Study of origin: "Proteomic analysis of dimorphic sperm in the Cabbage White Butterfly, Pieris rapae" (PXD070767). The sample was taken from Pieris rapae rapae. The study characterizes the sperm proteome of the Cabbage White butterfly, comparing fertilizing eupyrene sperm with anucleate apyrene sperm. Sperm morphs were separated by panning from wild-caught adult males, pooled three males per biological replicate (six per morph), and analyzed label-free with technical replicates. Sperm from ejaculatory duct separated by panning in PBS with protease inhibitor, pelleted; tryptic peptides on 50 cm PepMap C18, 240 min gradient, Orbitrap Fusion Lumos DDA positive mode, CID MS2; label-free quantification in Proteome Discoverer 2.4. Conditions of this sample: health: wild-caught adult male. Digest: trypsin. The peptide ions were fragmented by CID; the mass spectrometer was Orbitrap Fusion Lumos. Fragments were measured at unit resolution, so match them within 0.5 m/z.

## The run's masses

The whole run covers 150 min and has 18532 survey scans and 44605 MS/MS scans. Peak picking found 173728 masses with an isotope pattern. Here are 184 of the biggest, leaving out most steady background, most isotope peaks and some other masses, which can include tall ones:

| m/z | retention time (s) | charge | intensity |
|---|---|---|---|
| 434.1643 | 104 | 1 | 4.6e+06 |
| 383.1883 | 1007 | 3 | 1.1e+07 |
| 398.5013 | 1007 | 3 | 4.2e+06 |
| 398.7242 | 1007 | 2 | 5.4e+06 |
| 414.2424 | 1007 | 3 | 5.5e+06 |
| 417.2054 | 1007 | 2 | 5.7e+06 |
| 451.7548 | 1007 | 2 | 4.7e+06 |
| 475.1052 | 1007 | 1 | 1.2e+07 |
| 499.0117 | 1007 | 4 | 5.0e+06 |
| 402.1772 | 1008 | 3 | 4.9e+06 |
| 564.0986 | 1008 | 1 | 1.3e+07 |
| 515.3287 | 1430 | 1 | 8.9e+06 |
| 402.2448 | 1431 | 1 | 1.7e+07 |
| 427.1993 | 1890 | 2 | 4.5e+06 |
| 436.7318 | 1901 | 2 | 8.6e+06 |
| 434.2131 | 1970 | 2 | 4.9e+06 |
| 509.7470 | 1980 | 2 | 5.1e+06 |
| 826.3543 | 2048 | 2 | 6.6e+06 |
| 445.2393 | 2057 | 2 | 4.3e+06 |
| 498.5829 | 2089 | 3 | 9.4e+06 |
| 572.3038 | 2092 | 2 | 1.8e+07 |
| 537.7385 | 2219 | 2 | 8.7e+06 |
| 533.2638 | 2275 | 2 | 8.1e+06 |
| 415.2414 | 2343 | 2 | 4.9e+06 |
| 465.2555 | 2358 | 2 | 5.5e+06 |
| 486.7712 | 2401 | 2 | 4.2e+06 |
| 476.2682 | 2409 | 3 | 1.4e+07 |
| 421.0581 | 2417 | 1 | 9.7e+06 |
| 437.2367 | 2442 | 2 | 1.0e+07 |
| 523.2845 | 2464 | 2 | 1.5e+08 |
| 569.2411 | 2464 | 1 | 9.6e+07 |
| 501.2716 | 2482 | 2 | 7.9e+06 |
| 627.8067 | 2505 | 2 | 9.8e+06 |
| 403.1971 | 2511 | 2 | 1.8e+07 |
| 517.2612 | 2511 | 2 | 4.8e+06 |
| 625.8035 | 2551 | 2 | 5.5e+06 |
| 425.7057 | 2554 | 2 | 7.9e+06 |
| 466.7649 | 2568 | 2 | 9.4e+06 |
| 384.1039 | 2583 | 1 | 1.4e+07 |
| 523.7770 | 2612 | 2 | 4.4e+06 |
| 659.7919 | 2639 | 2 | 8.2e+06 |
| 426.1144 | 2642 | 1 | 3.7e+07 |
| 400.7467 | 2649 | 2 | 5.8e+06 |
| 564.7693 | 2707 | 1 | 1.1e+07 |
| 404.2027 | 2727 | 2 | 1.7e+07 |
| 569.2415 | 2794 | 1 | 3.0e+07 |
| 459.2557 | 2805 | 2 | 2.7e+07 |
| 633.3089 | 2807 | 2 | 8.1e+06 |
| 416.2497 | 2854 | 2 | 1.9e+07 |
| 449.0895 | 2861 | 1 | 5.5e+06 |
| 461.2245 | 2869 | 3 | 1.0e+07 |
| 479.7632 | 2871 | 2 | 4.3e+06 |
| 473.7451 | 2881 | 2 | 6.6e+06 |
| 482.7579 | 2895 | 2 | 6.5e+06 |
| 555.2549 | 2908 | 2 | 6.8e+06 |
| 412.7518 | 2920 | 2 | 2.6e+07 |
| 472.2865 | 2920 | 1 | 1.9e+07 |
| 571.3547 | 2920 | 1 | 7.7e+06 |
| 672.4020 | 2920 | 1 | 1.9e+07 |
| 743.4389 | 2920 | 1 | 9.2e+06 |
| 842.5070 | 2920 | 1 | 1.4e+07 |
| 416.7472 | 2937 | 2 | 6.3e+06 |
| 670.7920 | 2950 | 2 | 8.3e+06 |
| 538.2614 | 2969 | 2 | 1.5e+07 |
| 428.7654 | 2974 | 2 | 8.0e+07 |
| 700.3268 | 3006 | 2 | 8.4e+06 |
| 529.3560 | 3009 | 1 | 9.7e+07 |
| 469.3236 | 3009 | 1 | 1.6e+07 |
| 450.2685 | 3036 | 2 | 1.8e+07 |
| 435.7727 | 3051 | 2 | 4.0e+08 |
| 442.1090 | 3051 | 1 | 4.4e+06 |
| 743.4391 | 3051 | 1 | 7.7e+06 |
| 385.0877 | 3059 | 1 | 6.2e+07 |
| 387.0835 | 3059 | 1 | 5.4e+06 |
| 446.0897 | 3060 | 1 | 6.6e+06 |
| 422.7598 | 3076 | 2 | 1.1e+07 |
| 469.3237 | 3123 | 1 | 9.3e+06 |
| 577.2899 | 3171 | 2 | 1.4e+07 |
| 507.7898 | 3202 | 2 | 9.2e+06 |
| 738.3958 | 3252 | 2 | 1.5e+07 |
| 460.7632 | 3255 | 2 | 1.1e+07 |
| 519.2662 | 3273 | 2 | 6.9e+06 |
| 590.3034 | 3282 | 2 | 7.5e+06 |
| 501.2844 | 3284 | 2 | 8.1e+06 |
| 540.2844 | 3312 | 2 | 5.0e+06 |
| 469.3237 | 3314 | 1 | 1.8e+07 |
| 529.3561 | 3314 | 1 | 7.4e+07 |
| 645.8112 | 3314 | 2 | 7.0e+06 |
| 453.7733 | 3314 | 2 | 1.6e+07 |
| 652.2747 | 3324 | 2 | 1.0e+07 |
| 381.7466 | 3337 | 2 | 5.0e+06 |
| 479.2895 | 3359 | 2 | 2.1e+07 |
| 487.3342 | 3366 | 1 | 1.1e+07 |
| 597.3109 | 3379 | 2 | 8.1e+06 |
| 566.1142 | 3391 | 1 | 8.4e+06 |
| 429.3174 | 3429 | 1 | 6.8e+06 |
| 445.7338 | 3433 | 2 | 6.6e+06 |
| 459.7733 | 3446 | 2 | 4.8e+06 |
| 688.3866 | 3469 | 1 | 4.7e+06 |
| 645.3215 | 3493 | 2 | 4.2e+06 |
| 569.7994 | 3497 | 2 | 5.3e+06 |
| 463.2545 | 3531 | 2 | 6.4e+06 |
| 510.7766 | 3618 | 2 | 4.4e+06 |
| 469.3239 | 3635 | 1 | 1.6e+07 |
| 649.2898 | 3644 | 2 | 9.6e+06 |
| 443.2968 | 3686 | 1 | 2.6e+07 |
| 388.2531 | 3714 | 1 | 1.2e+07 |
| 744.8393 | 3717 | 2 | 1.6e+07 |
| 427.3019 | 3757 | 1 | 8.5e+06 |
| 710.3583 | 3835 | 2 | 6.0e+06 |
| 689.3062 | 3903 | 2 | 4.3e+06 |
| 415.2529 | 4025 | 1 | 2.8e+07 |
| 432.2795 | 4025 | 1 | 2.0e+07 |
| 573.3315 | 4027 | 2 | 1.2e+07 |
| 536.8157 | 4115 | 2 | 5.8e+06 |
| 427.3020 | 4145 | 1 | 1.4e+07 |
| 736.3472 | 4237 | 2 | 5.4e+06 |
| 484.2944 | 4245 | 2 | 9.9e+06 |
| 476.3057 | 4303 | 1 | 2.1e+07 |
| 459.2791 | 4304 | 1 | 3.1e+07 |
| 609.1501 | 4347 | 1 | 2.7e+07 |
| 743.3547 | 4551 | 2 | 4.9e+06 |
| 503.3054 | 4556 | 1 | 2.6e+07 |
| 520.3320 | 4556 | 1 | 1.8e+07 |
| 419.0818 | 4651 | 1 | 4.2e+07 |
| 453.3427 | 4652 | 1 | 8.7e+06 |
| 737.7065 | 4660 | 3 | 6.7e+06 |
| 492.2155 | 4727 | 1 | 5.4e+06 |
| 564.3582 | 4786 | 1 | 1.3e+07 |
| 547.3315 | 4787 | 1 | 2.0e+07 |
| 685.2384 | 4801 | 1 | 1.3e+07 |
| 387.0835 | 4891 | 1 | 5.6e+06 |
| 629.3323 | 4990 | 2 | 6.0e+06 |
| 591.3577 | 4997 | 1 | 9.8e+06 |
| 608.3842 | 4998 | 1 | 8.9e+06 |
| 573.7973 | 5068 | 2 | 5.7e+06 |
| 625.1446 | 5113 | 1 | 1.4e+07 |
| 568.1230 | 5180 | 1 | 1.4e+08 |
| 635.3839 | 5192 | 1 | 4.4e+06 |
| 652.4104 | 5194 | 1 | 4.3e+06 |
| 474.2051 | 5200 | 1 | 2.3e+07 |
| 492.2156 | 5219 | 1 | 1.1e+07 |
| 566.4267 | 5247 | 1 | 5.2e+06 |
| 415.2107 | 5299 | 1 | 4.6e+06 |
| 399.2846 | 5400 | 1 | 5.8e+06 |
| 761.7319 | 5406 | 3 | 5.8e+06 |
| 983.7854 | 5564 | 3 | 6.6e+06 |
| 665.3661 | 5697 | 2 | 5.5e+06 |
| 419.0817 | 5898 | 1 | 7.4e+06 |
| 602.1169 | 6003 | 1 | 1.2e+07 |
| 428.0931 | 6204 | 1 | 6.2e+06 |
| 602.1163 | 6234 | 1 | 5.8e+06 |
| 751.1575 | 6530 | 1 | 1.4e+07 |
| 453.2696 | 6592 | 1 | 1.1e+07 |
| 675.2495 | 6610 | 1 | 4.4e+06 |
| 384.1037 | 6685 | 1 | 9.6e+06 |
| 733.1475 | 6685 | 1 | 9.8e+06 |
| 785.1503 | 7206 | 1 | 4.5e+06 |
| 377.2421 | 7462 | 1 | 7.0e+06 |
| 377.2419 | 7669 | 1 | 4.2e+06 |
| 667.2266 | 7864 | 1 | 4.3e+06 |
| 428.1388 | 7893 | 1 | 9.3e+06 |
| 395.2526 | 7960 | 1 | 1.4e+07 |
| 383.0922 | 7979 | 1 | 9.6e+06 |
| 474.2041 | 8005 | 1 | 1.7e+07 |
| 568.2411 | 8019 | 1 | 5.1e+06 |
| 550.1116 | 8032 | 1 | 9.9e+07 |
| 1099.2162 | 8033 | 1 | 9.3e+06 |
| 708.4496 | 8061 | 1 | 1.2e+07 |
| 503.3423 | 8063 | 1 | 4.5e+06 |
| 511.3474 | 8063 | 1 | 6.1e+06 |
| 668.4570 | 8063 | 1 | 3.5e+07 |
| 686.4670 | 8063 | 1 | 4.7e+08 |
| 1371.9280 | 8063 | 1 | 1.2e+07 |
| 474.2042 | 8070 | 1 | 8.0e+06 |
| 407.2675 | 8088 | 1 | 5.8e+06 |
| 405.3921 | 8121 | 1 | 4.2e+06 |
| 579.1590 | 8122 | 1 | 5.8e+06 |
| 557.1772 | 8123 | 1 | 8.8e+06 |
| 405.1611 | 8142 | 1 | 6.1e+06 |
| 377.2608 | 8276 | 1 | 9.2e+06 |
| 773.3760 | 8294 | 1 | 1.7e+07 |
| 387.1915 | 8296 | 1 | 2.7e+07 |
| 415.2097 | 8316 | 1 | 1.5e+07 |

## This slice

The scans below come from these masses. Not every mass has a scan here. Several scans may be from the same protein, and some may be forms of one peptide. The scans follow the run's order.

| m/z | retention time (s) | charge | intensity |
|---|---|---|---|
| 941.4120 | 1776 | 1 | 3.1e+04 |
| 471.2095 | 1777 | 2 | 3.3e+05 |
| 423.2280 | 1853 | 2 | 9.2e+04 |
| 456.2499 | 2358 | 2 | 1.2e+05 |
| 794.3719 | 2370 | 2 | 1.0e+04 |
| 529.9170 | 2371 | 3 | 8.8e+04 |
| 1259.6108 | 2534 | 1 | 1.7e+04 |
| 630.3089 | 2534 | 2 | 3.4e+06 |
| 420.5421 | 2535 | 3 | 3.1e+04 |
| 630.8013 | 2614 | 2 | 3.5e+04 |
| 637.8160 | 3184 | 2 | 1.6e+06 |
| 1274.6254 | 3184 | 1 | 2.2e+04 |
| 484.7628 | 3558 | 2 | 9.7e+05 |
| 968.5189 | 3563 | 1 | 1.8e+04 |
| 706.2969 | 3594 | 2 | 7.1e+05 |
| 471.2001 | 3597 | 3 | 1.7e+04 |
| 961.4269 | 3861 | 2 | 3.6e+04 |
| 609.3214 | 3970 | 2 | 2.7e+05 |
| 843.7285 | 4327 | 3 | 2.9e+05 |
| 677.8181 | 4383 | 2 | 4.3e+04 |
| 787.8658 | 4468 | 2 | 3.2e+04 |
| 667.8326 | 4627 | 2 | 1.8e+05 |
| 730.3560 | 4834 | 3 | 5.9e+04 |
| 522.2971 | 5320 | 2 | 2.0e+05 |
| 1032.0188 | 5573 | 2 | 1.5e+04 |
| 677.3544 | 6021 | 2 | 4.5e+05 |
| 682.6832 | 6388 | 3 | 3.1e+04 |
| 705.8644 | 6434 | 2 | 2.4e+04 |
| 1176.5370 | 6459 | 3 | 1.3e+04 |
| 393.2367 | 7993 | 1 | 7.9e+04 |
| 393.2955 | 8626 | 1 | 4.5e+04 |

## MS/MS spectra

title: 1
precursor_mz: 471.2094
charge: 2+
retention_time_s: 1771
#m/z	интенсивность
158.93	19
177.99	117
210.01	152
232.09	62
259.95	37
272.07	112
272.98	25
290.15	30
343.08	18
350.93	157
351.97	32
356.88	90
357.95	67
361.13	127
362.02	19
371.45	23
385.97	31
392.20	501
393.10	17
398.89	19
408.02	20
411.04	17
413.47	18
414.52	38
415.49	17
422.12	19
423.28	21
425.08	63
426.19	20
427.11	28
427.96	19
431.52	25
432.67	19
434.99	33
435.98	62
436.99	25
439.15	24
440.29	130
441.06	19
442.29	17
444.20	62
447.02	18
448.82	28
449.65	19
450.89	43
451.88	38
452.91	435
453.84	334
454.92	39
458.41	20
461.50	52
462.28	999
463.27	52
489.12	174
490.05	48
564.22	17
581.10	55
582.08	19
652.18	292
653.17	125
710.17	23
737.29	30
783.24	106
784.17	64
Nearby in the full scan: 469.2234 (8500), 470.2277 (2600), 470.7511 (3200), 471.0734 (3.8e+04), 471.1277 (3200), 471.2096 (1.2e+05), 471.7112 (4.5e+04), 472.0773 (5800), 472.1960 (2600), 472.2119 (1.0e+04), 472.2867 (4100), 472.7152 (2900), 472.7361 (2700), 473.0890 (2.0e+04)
Matched peaks: y2 at 232.09; y3 at 361.13; y4 at 489.12; y5 at 652.18; y6 at 783.24; y6²⁺ at 392.20; b3 at 290.15; b4 at 452.91; b5 at 581.10; b6 at 710.17; b3-H2O at 272.07; b4-H2O at 434.99; a4 at 425.08; prec-H2O²⁺ at 462.28; y3 13C at 362.02; y4 13C at 490.05; b5 13C at 582.08; y5 13C at 653.17; y6 13C at 784.17
Peptide call: GTMYQEGR (very high)

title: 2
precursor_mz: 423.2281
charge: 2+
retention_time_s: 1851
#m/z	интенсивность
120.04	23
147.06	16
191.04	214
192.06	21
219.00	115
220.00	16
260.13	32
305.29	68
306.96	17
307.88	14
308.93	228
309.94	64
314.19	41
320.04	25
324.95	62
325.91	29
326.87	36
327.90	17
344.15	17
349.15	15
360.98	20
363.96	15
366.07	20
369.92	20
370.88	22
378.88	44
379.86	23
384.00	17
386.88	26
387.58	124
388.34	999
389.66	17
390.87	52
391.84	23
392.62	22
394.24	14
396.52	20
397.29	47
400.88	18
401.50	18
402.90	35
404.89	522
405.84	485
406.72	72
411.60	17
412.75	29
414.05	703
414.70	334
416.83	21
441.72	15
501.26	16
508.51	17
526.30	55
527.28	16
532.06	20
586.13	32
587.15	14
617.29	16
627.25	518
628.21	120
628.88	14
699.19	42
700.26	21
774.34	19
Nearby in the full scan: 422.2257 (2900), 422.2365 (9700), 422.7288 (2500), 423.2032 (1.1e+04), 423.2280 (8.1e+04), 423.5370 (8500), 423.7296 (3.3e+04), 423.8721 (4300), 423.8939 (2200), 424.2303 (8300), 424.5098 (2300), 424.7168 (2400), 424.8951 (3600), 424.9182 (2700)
Matched peaks: y2 at 260.13; y3 at 397.29; y4 at 526.30; y5 at 627.25; y5²⁺ at 314.19; y6²⁺ at 387.58; b2 at 219.00; b3 at 320.04; b5 at 586.13; b6 at 699.19; a2 at 191.04; prec-H2O²⁺ at 414.05; immonium F at 120.04; y4 13C at 527.28; b5 13C at 587.15; y5 13C at 628.21; b6 13C at 700.26
Peptide call: AFTEHIK (high)

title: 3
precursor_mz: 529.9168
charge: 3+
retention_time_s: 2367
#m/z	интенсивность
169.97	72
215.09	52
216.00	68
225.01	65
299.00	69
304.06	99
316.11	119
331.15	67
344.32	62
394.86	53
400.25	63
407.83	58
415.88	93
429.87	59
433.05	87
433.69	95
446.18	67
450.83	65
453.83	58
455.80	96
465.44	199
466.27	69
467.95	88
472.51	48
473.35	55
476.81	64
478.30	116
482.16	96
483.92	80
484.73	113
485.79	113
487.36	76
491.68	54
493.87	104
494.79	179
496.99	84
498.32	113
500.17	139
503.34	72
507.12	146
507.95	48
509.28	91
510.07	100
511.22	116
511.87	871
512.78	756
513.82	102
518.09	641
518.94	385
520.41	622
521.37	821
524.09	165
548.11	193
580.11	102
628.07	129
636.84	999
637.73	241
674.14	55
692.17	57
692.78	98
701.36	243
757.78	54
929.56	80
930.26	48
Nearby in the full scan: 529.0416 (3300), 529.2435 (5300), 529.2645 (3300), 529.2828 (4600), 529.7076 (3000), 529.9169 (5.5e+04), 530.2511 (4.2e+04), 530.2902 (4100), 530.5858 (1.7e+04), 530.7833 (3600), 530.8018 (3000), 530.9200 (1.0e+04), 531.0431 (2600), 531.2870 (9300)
Matched peaks: y2 at 304.06; y3 at 433.05; y4 at 548.11; y5²⁺ at 331.15; y8 at 929.56; y8²⁺ at 465.44; y10²⁺ at 580.11; y11²⁺ at 636.84; y12²⁺ at 701.36; y12³⁺ at 467.95; b2 at 316.11; b9-H2O²⁺ at 511.87; y9-H2O²⁺ or b9²⁺ at 520.41; prec-H2O³⁺ at 524.09
Peptide call: WENTKPGNLDEER (very high)

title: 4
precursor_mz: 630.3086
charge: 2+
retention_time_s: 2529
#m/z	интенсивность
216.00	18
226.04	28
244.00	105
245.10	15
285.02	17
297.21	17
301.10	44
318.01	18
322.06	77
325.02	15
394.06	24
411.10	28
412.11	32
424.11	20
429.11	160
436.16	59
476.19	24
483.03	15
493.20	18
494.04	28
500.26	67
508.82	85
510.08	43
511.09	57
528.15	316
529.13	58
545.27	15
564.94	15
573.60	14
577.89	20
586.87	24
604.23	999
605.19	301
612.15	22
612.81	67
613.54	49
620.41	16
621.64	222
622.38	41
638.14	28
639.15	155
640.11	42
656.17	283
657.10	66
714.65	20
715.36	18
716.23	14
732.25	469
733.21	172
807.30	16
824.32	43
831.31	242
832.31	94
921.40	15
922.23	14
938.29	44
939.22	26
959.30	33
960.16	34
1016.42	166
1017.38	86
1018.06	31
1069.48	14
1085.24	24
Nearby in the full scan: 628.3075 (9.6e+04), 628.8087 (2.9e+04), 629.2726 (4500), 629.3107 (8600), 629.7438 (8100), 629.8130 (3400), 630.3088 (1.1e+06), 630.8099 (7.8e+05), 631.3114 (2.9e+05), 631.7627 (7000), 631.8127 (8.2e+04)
Matched peaks: y2 at 322.06; y3 at 436.16; y5 at 604.23; y6 at 732.25; y7 at 831.31; y8 at 959.30; y9 at 1016.42; y9²⁺ at 508.82; b2 at 244.00; b3 at 301.10; b4 at 429.11; b5 at 528.15; b6 at 656.17; b8 at 824.32; b9 at 938.29; b2-H2O at 226.04; b4-H2O at 411.10; b4-NH3 at 412.11; b5-H2O at 510.08; b5-NH3 at 511.09; b6-H2O at 638.14; b6-NH3 at 639.15; b5 13C at 529.13; y5 13C at 605.19; b6-NH3 13C at 640.11; b6 13C at 657.10; y6 13C at 733.21; y7 13C at 832.31; b9 13C at 939.22; y9 13C at 1017.38
Peptide call: NEGQVQPANFR (very high)

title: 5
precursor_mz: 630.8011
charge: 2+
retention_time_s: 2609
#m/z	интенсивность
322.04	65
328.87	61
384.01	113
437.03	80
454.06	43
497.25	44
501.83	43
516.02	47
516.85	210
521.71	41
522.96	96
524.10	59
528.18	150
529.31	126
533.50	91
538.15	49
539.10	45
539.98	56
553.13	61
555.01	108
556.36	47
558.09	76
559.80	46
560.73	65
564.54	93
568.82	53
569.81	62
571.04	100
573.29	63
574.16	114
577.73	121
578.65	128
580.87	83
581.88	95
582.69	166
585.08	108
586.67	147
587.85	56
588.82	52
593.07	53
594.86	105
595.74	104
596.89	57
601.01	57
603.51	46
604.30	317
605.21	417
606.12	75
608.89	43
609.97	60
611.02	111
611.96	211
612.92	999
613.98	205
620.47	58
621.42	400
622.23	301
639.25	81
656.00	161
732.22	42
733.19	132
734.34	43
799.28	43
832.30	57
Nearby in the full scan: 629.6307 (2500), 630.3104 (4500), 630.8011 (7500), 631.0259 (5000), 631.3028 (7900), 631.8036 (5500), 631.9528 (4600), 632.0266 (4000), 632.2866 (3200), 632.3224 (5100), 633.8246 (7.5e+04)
Against scan 4, this peptide measures about 0.99 Da heavier. Shared peaks include that scan's b5, b6 and y2.
Matched peaks: y2 at 322.04; y3 at 437.03; y5 at 605.21; y6 at 733.19; y7 at 832.30; b5 at 528.18; b6 at 656.00; b6-NH3 at 639.25; prec-H2O²⁺ at 621.42; y5 13C at 606.12; y6 13C at 734.34
Peptide call: NEGQVQPAN(+0.98)FR (high)

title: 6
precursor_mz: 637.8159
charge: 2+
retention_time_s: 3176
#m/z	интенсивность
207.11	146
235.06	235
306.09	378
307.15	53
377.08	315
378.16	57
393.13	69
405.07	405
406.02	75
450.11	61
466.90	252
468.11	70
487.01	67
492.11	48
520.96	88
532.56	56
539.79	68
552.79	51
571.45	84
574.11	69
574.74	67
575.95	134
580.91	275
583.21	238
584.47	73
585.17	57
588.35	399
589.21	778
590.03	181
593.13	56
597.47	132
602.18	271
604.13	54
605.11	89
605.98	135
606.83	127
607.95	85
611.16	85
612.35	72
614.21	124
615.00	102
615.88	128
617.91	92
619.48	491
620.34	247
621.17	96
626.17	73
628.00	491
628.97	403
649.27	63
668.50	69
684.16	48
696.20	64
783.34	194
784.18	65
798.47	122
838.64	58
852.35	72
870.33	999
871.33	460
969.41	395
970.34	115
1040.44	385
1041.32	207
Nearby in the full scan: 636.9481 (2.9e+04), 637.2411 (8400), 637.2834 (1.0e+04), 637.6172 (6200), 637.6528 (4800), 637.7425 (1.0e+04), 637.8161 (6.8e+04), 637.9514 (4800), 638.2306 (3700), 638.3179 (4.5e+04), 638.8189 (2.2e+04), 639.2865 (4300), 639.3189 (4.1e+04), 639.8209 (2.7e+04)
Matched peaks: y5 at 583.21; y6 at 696.20; y7 at 783.34; y8 at 870.33; y9 at 969.41; y10 at 1040.44; y10²⁺ at 520.96; b2 at 235.06; b3 at 306.09; b4 at 405.07; b5 at 492.11; y3-H2O at 393.13; y4-H2O at 450.11; y8-H2O at 852.35; a2 at 207.11; b4 13C at 406.02; y7 13C at 784.18; y8 13C at 871.33; y9 13C at 970.34; y10 13C at 1041.32
Peptide call: YAAVSSLDGTYK (very high)

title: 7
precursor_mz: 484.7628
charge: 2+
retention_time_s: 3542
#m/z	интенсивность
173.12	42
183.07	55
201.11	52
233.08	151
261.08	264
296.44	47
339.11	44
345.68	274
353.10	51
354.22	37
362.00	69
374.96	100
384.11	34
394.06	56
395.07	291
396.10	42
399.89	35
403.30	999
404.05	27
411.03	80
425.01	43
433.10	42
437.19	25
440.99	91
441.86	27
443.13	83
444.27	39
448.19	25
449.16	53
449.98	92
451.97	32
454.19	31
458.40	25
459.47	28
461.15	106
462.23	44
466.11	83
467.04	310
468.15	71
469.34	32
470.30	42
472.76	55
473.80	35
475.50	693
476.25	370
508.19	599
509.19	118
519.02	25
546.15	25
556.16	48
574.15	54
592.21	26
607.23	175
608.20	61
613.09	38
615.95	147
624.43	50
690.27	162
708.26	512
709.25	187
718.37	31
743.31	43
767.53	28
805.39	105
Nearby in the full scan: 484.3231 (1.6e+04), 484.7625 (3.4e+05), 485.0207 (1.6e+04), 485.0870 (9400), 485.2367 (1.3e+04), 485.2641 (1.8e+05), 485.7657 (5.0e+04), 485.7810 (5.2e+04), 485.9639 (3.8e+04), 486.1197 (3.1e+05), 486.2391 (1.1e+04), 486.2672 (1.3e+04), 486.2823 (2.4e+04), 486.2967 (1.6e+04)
Matched peaks: y3 at 395.07; y4 at 508.19; y5 at 607.23; y6 at 708.26; y7 at 805.39; y7²⁺ at 403.30; b2 at 261.08; b3 at 362.00; b4 at 461.15; b5 at 574.15; y6-H2O at 690.27; y6-H2O²⁺ at 345.68; b4-H2O at 443.13; b5-H2O at 556.16; a2 at 233.08; prec-H2O²⁺ at 475.50; y3 13C at 396.10; b4 13C at 462.23; y4 13C at 509.19; y5 13C at 608.20; y6 13C at 709.25
Peptide call: YPTVLGYR (very high)

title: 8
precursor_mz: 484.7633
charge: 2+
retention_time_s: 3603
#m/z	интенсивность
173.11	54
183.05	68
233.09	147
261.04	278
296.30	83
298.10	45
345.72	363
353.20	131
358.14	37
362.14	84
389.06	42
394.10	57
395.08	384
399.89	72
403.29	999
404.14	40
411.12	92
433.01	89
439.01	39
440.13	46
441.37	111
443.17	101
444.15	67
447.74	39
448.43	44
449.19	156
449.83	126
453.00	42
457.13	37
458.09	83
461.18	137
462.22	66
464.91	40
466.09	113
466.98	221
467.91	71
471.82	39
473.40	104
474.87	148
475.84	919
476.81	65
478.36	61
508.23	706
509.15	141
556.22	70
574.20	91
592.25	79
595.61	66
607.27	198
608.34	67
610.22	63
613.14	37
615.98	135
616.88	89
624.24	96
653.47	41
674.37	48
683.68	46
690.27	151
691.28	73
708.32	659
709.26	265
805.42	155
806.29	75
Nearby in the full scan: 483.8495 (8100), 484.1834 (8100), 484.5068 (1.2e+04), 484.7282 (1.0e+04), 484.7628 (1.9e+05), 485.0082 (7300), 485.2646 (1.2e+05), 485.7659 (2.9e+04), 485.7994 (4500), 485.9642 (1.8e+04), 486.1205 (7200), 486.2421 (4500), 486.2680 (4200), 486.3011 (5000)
Same precursor as scan 7. Recurring here: that scan's b4, b5, y3, y4, y5, y6, y7 and y7²⁺.
Matched peaks: y3 at 395.08; y4 at 508.23; y5 at 607.27; y6 at 708.32; y7 at 805.42; y7²⁺ at 403.29; b2 at 261.04; b3 at 362.14; b4 at 461.18; b5 at 574.20; y6-H2O at 690.27; y6-H2O²⁺ at 345.72; b4-H2O at 443.17; b5-H2O at 556.22; a2 at 233.09; prec-H2O²⁺ at 475.84; y4 13C at 509.15; y5 13C at 608.34; y6 13C at 709.26; y7 13C at 806.29
Peptide call: YPTVLGYR (very high)

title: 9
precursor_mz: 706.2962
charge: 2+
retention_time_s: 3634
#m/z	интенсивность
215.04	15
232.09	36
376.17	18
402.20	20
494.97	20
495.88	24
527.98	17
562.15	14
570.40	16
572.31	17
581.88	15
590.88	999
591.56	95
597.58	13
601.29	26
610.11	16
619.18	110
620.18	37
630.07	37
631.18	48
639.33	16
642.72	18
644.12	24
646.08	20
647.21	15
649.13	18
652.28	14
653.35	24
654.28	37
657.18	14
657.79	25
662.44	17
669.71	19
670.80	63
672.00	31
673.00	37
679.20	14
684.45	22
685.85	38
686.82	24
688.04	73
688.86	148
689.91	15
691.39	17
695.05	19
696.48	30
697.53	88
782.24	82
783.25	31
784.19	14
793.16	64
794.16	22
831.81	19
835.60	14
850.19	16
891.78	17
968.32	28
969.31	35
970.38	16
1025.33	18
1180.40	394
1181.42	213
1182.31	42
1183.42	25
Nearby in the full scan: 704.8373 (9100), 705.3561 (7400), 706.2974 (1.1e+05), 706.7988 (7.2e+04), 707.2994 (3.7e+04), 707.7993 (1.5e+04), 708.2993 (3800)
Matched peaks: y5 at 619.18; y6 at 782.24; y7 at 968.32; y9 at 1180.40; y9²⁺ at 590.88; y10²⁺ at 670.80; b2 at 232.09; b5 at 630.07; b6 at 793.16; prec-H2O²⁺ at 697.53; y5 13C at 620.18; y6 13C at 783.25; b6 13C at 794.16; y9 13C at 1181.42
Peptide call: AC(+57.02)PDWYGC(+57.02)NLR (very high)

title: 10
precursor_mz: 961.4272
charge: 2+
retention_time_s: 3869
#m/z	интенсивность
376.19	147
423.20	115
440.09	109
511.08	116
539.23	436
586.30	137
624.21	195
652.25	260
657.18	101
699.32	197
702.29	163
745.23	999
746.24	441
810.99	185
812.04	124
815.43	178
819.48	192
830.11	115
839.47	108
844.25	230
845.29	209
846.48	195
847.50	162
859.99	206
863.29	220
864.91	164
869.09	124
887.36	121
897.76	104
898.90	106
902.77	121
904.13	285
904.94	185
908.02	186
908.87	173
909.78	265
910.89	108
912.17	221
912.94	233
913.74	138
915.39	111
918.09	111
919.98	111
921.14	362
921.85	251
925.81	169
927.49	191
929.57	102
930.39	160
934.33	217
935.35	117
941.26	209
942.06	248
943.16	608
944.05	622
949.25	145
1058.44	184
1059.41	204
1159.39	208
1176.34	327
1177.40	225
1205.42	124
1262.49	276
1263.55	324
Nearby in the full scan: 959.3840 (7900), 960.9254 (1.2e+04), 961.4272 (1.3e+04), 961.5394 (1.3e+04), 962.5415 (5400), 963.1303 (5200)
Matched peaks: y7 at 745.23; y8 at 844.25; y10 at 1058.44; y11 at 1205.42; y12 at 1262.49; b9 at 863.29; b12 at 1176.34; b11-H2O at 1059.41; b12-NH3 at 1159.39; y7 13C at 746.24; b12 13C at 1177.40
Peptide call: NSGADDVGFVDVPAGDEEK via the M+1 peak (high)

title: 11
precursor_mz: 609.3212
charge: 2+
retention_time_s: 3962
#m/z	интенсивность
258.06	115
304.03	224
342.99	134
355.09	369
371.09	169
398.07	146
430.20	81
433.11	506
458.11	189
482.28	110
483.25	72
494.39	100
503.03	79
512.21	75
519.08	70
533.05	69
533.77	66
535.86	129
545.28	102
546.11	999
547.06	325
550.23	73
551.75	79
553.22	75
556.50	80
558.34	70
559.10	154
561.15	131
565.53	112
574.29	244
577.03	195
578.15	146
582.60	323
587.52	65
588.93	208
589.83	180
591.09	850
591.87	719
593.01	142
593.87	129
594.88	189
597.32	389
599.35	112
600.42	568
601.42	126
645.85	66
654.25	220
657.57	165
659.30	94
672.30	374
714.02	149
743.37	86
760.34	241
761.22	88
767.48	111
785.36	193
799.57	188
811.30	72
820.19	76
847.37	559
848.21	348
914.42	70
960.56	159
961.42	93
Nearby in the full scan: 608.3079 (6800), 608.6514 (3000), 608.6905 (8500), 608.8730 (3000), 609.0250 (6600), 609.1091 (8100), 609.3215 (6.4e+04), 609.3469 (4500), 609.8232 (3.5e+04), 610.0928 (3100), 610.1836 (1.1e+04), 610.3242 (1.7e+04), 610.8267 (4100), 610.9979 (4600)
Matched peaks: y2 at 304.03; y3 at 433.11; y4 at 546.11; y5 at 659.30; y6 at 760.34; y7 at 847.37; y8 at 960.56; y9²⁺ at 545.28; b3 at 258.06; b4 at 371.09; b5 at 458.11; b6 at 559.10; b7 at 672.30; b8 at 785.36; b9 at 914.42; b7-H2O at 654.25; prec-H2O²⁺ at 600.42; y4 13C at 547.06; y6 13C at 761.22; y7 13C at 848.21; y8 13C at 961.42
Peptide call: GAEISTILEER (very high)

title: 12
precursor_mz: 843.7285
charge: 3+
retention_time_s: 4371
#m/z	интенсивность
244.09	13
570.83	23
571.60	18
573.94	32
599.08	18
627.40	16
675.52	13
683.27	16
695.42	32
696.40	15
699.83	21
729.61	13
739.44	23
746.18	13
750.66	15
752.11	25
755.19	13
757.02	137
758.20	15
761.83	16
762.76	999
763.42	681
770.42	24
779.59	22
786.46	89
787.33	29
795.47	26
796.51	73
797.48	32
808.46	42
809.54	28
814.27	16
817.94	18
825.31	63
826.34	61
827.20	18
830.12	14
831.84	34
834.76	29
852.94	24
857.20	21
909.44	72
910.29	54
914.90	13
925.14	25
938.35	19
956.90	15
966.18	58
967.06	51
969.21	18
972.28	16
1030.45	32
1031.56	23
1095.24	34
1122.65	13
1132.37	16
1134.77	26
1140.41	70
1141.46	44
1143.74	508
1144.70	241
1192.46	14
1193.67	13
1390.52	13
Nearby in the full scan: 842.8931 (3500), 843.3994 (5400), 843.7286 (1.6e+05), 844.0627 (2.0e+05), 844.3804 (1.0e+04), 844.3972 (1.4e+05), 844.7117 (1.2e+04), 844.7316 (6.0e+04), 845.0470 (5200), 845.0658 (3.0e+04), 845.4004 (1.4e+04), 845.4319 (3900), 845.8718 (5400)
Matched peaks: y9 at 857.20; y12 at 1140.41; y12²⁺ at 570.83; y15²⁺ at 739.44; y16²⁺ at 796.51; y17²⁺ at 852.94; y18²⁺ at 909.44; y19²⁺ at 966.18; y20²⁺ at 1030.45; y21²⁺ at 1095.24; y22²⁺ at 1143.74; y22³⁺ at 762.76; y23³⁺ at 786.46; b8 at 825.31; b13²⁺ at 695.42; b15²⁺ at 779.59; y22-H2O³⁺ at 757.02; y12 13C at 1141.46
Peptide call: DGAPEEIILNSHLPADSSGGDGSYK (very high)

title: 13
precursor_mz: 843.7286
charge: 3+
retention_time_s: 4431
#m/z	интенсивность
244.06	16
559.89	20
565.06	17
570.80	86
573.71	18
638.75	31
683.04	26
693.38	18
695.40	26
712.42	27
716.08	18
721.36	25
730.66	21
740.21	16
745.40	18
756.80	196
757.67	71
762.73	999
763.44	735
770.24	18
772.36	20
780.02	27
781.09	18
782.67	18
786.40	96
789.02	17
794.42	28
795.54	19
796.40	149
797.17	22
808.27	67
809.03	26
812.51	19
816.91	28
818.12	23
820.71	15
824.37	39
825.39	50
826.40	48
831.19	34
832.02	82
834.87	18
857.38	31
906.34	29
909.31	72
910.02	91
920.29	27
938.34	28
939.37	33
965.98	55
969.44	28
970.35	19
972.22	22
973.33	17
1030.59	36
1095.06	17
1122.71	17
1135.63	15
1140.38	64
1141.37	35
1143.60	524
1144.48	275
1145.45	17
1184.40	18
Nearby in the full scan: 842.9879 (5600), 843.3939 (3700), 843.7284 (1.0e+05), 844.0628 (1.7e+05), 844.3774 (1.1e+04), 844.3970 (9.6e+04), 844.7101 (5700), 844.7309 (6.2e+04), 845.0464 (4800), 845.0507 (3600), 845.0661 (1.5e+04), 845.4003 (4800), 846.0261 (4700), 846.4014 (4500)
Same precursor as scan 12. The peaks in common include scan 12's y12, y12²⁺, y16²⁺, y19²⁺, y20²⁺, y22²⁺, y22³⁺ and y23³⁺.
Matched peaks: y9 at 857.38; y12 at 1140.38; y12²⁺ at 570.80; y16²⁺ at 796.40; y19²⁺ at 965.98; y20²⁺ at 1030.59; y22²⁺ at 1143.60; y22³⁺ at 762.73; y23³⁺ at 786.40; b7 at 712.42; b8 at 825.39; b9 at 938.34; y22-H2O³⁺ at 756.80; y12 13C at 1141.37
Peptide call: DGAPEEIILNSHLPADSSGGDGSYK (very high)

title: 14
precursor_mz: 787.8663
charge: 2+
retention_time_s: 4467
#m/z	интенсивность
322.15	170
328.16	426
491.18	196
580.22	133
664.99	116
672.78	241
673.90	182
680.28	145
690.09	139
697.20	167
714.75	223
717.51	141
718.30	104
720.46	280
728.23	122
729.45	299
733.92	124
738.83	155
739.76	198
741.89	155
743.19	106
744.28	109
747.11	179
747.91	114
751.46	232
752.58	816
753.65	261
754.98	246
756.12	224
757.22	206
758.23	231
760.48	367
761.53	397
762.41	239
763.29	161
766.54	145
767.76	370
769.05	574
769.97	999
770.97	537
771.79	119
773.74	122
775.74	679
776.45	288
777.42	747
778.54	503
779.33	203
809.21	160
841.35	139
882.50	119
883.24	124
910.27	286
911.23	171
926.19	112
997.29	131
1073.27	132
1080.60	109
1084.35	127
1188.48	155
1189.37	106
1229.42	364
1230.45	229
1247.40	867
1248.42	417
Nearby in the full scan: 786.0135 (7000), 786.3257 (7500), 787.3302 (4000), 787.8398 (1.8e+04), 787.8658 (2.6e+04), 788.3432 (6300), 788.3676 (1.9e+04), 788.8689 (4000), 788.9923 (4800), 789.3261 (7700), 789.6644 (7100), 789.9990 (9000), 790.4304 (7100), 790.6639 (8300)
Matched peaks: y3 at 328.16; y4 at 491.18; y7 at 720.46; b6 at 697.20; b9 at 926.19; b10 at 997.29; b11 at 1084.35; b12 at 1247.40; b6-NH3 at 680.28; b12-H2O at 1229.42; b12 13C at 1248.42
Peptide call: DNHC(+57.02)GIASAASYPLV (high)

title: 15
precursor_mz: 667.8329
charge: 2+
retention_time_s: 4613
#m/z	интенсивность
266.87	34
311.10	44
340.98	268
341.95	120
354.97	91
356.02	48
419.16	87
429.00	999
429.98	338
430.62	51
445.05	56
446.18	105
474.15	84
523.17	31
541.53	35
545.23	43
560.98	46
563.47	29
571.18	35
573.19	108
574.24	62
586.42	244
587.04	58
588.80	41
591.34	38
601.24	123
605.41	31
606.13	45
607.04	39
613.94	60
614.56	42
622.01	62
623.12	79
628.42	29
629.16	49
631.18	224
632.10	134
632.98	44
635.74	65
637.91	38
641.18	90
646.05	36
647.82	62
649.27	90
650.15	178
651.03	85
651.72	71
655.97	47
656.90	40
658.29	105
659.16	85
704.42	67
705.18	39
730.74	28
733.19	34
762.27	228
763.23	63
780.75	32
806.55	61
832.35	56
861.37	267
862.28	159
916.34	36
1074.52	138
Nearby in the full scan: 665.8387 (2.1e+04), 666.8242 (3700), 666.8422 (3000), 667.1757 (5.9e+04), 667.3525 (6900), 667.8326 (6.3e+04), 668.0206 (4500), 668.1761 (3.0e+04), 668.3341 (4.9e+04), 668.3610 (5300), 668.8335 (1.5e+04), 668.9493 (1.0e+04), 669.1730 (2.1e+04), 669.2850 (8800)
Matched peaks: y3 at 419.16; y5 at 631.18; y6 at 762.27; y7 at 861.37; y10 at 1074.52; y11²⁺ at 586.42; b5 at 474.15; b6 at 573.19; b9 at 916.34; a5 at 446.18; a6 at 545.23; y6 13C at 763.23; y7 13C at 862.28
Peptide call: YPGGVVMPDIMR (very high)

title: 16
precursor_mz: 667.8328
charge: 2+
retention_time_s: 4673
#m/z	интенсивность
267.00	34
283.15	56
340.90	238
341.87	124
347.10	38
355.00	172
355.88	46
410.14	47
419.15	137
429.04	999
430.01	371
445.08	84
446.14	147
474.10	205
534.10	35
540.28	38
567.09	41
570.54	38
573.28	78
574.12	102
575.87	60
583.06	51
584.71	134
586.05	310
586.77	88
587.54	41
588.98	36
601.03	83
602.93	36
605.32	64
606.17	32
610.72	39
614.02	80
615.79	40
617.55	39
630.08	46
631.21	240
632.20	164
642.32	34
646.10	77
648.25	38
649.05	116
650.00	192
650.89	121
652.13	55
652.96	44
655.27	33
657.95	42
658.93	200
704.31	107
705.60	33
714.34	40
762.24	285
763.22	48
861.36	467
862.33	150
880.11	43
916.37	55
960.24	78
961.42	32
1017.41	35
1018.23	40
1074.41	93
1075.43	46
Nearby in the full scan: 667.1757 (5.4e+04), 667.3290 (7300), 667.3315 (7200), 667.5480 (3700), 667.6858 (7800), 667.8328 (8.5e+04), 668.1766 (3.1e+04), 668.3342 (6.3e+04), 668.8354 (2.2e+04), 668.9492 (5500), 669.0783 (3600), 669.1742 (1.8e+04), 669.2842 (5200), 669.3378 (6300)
The same precursor as scan 15. Shared peaks include scan 15's b6, b9, y3, y5, y6, y7, y10 and y11²⁺.
Matched peaks: y3 at 419.15; y4 at 534.10; y5 at 631.21; y6 at 762.24; y7 at 861.36; y9 at 1017.41; y10 at 1074.41; y11²⁺ at 586.05; b5 at 474.10; b6 at 573.28; b7 at 704.31; b9 at 916.37; a4 at 347.10; a5 at 446.14; prec-H2O²⁺ at 658.93; y6 13C at 763.22; y7 13C at 862.33; y10 13C at 1075.43
Peptide call: YPGGVVMPDIMR (very high)

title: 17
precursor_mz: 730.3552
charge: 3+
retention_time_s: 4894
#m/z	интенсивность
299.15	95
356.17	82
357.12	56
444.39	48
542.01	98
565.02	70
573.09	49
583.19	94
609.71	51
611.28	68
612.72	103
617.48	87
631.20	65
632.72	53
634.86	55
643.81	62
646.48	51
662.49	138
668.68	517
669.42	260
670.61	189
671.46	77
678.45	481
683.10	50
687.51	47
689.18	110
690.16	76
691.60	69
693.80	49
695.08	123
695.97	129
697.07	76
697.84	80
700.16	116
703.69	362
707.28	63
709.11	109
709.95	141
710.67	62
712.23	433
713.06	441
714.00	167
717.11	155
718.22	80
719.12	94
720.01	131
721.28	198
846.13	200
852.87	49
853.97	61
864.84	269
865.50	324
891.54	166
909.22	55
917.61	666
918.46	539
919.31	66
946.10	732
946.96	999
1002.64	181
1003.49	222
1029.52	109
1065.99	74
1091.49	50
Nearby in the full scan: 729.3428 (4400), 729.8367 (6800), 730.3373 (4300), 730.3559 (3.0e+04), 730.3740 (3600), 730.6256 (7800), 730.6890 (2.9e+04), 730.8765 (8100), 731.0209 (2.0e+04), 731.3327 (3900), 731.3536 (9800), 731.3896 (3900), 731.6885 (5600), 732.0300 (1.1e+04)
Matched peaks: y11²⁺ at 689.18; y15²⁺ at 917.61; y16²⁺ at 946.10; y17²⁺ at 1002.64; y17³⁺ at 668.68; b3 at 299.15; b4 at 356.17
Peptide call: ANIGPDMNLHYNLNGIYNR (high)

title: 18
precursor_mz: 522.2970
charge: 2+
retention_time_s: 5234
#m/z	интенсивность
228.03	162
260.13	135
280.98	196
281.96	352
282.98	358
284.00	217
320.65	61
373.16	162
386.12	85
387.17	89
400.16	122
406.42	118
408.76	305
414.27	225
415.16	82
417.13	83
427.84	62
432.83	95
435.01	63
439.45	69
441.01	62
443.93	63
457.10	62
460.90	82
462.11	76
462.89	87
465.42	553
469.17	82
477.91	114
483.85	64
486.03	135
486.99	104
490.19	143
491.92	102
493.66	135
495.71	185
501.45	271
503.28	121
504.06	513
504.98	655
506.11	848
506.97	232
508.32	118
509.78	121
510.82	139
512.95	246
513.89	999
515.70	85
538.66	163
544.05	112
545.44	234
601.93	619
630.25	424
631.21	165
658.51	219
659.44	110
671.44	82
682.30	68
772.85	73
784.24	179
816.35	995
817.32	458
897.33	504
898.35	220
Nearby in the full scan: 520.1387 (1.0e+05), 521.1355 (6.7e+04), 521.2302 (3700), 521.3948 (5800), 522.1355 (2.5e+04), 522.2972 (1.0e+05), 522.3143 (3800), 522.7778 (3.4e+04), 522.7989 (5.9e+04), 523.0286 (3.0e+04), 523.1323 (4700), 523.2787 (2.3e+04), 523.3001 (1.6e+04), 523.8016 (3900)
Matched peaks: y2 at 260.13; y3 at 373.16; y5 at 630.25; y6 at 816.35; y6²⁺ at 408.76; y7²⁺ at 465.42; y8²⁺ at 493.66; b3 at 228.03; b4 at 414.27; b7 at 784.24; b8 at 897.33; b4 13C at 415.16; y5 13C at 631.21; y6 13C at 817.32; b8 13C at 898.35
Peptide call: GGIWEQLLK (very high)

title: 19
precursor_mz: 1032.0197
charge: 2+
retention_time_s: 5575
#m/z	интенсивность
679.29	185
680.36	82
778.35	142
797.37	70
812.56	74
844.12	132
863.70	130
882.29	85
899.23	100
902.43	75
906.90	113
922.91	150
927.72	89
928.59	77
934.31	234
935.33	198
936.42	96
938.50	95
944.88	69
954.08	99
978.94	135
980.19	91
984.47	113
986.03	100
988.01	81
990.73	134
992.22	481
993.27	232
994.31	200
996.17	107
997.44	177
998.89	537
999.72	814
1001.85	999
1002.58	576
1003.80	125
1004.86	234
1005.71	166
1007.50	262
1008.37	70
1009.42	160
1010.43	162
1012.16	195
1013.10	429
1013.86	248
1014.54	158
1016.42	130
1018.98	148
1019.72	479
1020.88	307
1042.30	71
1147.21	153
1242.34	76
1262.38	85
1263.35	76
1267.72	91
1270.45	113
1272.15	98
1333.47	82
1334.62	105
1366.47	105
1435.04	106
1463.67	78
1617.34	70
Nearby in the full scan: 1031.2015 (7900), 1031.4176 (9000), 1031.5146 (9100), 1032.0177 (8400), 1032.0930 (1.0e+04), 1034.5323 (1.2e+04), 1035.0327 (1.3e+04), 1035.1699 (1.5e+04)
Matched peaks: y6 at 679.29; y7 at 778.35; y9 at 934.31; y12 at 1262.38; y13 at 1333.47; y17²⁺ at 902.43; y10-NH3 at 1016.42; b14-NH3 at 1366.47; y6 13C at 680.36; y12 13C at 1263.35
Peptide call: GMALNLEADNVGVVVFGNDK via the M+1 peak (very low)

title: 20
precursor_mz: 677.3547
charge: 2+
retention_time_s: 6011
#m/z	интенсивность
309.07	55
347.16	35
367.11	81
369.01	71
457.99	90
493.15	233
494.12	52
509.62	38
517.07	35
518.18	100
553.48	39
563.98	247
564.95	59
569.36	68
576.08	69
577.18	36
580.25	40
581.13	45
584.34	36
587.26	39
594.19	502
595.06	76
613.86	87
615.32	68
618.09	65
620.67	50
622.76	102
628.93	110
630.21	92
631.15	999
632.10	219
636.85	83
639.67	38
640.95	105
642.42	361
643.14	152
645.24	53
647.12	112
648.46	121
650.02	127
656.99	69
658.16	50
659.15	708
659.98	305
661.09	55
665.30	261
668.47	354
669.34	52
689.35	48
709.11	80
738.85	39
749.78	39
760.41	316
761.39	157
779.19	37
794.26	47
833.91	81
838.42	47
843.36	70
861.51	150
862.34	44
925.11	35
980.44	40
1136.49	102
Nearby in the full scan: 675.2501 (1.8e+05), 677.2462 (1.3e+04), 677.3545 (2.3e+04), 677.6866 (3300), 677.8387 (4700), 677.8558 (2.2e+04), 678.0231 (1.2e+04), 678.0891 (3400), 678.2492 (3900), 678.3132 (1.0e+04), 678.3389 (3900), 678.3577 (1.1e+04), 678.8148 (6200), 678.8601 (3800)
Matched peaks: y4 at 493.15; y5 at 594.19; y6 at 665.30; b6 at 689.35; b7 at 760.41; b8 at 861.51; b10 at 1136.49; b8-H2O at 843.36; prec-H2O²⁺ at 668.47; y4 13C at 494.12; y5 13C at 595.06; b7 13C at 761.39; b8 13C at 862.34
Peptide call: IVTDFLATFQAQ (very high)

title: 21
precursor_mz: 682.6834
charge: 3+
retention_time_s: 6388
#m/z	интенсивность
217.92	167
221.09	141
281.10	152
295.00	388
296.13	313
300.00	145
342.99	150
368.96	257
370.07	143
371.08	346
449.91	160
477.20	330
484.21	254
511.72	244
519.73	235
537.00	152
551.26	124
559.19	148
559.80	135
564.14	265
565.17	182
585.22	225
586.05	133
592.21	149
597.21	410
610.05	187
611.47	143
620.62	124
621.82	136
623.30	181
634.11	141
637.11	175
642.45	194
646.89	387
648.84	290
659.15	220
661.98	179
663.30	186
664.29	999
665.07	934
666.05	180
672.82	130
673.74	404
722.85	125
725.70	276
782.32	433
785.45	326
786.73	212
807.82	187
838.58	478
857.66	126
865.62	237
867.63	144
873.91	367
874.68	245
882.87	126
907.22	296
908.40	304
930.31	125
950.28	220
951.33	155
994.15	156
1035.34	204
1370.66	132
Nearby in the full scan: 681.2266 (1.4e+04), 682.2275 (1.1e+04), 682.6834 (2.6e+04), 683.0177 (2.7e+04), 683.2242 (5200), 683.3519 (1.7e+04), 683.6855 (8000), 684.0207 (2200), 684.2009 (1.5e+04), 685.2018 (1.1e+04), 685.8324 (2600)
Matched peaks: y2 at 217.92; y4 at 477.20; y5 at 564.14; y8 at 907.22; y13²⁺ at 725.70; y14²⁺ at 782.32; y15²⁺ at 838.58; y16²⁺ at 873.91; y17²⁺ at 930.31; b3 at 300.00; b4 at 371.08; b5 at 484.21; b6 at 597.21; b15²⁺ at 785.45; b18²⁺ at 950.28; b10-H2O²⁺ at 511.72; b16²⁺ or y16-NH3²⁺ at 865.62
Peptide call: DALALIDNITVDDLSC(+57.02)VAK (very high)

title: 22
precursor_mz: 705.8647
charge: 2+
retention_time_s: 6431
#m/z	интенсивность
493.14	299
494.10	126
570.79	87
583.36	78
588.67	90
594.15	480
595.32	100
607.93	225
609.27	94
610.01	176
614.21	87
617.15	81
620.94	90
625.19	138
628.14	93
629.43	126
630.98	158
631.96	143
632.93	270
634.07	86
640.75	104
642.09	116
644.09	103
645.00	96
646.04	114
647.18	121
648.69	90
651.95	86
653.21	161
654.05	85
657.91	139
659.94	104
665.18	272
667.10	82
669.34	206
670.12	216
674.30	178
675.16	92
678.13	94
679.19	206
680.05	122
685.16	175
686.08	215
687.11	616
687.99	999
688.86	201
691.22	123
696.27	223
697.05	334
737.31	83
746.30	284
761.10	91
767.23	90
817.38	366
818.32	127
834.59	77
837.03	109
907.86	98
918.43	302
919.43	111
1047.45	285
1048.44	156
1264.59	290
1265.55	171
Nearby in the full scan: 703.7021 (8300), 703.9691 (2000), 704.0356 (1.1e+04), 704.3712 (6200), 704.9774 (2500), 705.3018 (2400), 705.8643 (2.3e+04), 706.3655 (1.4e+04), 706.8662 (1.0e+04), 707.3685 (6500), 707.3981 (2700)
Matched peaks: y4 at 493.14; y5 at 594.15; y6 at 665.18; b6 at 746.30; b7 at 817.38; b8 at 918.43; b11 at 1264.59; y6-H2O at 647.18; b9-H2O at 1047.45; prec-H2O²⁺ at 697.05; y4 13C at 494.10; y5 13C at 595.32; b7 13C at 818.32; b8 13C at 919.43; b9-H2O 13C at 1048.44; b11 13C at 1265.55
Peptide call: (+57.02)-IVTDFLATFQAQ (low)

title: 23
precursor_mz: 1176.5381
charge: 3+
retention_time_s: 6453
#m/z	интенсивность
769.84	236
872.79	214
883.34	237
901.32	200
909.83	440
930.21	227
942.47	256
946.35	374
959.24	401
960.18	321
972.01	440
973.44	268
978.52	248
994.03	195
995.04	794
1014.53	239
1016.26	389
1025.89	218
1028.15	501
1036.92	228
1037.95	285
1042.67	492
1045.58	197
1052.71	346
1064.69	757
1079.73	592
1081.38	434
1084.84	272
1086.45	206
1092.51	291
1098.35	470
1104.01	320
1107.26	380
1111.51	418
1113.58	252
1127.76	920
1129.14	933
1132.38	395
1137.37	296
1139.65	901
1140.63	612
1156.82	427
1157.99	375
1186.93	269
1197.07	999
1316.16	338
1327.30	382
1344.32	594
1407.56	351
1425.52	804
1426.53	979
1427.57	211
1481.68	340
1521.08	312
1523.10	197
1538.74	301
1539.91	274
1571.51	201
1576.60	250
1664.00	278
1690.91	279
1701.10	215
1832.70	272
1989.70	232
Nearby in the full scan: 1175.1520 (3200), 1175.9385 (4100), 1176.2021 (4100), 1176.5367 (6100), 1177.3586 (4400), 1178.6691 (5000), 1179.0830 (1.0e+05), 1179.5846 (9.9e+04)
Matched peaks: y10 at 1111.51; y13 at 1425.52; y14 at 1538.74; y14²⁺ at 769.84; b8 at 959.24; b9 at 1016.26; b10 at 1113.58; b17²⁺ at 909.83; b22²⁺ at 1127.76; y14 13C at 1539.91
Peptide call: AGFEYYDLGPGSDTC(+57.02)IAAVIPGC(+57.02)GASDLTC(+57.02)LFK via the M+2 peak (low)

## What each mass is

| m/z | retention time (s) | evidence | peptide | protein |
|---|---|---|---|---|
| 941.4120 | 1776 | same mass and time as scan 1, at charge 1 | GTMYQEGR | Uncharacterized protein (A0A220K8I7) |
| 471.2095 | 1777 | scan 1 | GTMYQEGR | Uncharacterized protein (A0A220K8I7) |
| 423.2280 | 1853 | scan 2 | AFTEHIK | ATP synthase subunit alpha (A0A9P0TKW2) |
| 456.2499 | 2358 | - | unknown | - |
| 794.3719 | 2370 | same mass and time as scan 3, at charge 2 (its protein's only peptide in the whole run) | WENTKPGNLDEER | Uncharacterized protein (A0A821LAG4) (rests on one peptide) |
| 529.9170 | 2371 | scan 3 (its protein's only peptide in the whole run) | WENTKPGNLDEER | Uncharacterized protein (A0A821LAG4) (rests on one peptide) |
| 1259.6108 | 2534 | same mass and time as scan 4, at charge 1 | NEGQVQPANFR | Uncharacterized protein (A0A220K8I7) |
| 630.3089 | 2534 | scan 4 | NEGQVQPANFR | Uncharacterized protein (A0A220K8I7) |
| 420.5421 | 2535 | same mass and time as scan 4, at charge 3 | NEGQVQPANFR | Uncharacterized protein (A0A220K8I7) |
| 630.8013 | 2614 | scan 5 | NEGQVQPAN(+0.98)FR | Uncharacterized protein (A0A220K8I7) |
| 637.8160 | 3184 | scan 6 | YAAVSSLDGTYK | Uncharacterized protein (A0A220K8I7) |
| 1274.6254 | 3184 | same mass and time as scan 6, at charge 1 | YAAVSSLDGTYK | Uncharacterized protein (A0A220K8I7) |
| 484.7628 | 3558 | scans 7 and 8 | YPTVLGYR | Uncharacterized protein (A0A220K8I7) |
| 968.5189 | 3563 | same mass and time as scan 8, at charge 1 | YPTVLGYR | Uncharacterized protein (A0A220K8I7) |
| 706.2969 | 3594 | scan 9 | AC(+57.02)PDWYGC(+57.02)NLR | Uncharacterized protein (A0A220K8I7) |
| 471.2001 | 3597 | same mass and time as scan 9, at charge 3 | AC(+57.02)PDWYGC(+57.02)NLR | Uncharacterized protein (A0A220K8I7) |
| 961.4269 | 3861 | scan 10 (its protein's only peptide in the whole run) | NSGADDVGFVDVPAGDEEK via the M+1 peak | Cathepsin L (A0A821RYE1) (rests on one peptide) |
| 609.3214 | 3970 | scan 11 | GAEISTILEER | ATP synthase subunit alpha (A0A9P0TKW2) |
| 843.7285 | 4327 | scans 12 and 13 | DGAPEEIILNSHLPADSSGGDGSYK | Uncharacterized protein (A0A220K8I7) |
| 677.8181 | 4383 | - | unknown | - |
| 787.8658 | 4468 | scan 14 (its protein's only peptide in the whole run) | DNHC(+57.02)GIASAASYPLV | Cathepsin L (A0A821RYE1) (rests on one peptide) |
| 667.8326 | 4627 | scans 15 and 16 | YPGGVVMPDIMR | Uncharacterized protein (A0A220K8I7) |
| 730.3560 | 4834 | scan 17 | ANIGPDMNLHYNLNGIYNR | Uncharacterized protein (A0A220K8I7) |
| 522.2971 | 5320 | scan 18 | GGIWEQLLK | Uncharacterized protein (A0A220K8I7) |
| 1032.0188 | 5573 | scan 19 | GMALNLEADNVGVVVFGNDK via the M+1 peak (only a guess) | ATP synthase subunit alpha (A0A9P0TKW2), if the peptide is right |
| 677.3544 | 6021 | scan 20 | IVTDFLATFQAQ | ATP synthase subunit alpha (A0A9P0TKW2) |
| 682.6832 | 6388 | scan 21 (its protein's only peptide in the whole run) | DALALIDNITVDDLSC(+57.02)VAK | Peptidase M16 N-terminal domain-containing protein (A0A9P0X9T6) (rests on one peptide) |
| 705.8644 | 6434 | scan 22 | (+57.02)-IVTDFLATFQAQ (only a guess) | ATP synthase subunit alpha (A0A9P0TKW2), if the peptide is right |
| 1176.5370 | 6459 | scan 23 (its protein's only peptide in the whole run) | AGFEYYDLGPGSDTC(+57.02)IAAVIPGC(+57.02)GASDLTC(+57.02)LFK via the M+2 peak (uncertain) | Peptidase M16 N-terminal domain-containing protein (A0A9P0X9T6), if the peptide is right (rests on one peptide) |
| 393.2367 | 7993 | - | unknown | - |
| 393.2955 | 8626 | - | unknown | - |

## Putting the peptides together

- Scans 1, 4, 5, 6, 7, 8, 9, 12, 13, 15, 16, 17 and 18: 9 peptides of Uncharacterized protein (A0A220K8I7, Pieris rapae). These scans cover residues 154-161, 171-178, 184-195, 255-265, 330-380 and 385-409 of its 427 residues.
- Scans 2, 11 and 20: 3 peptides of ATP synthase subunit alpha (PIBRA_LOCUS6982, A0A9P0TKW2, Pieris brassicae). These scans cover residues 46-56, 508-514 and 541-552 of its 552 residues. Scans 19 and 22 may belong here too.
- Scans 10 and 14: 2 peptides of Cathepsin L (PMACD_LOCUS6900, A0A821RYE1, Pieris macdunnoughi). These scans cover residues 228-246 and 328-342 of its 342 residues.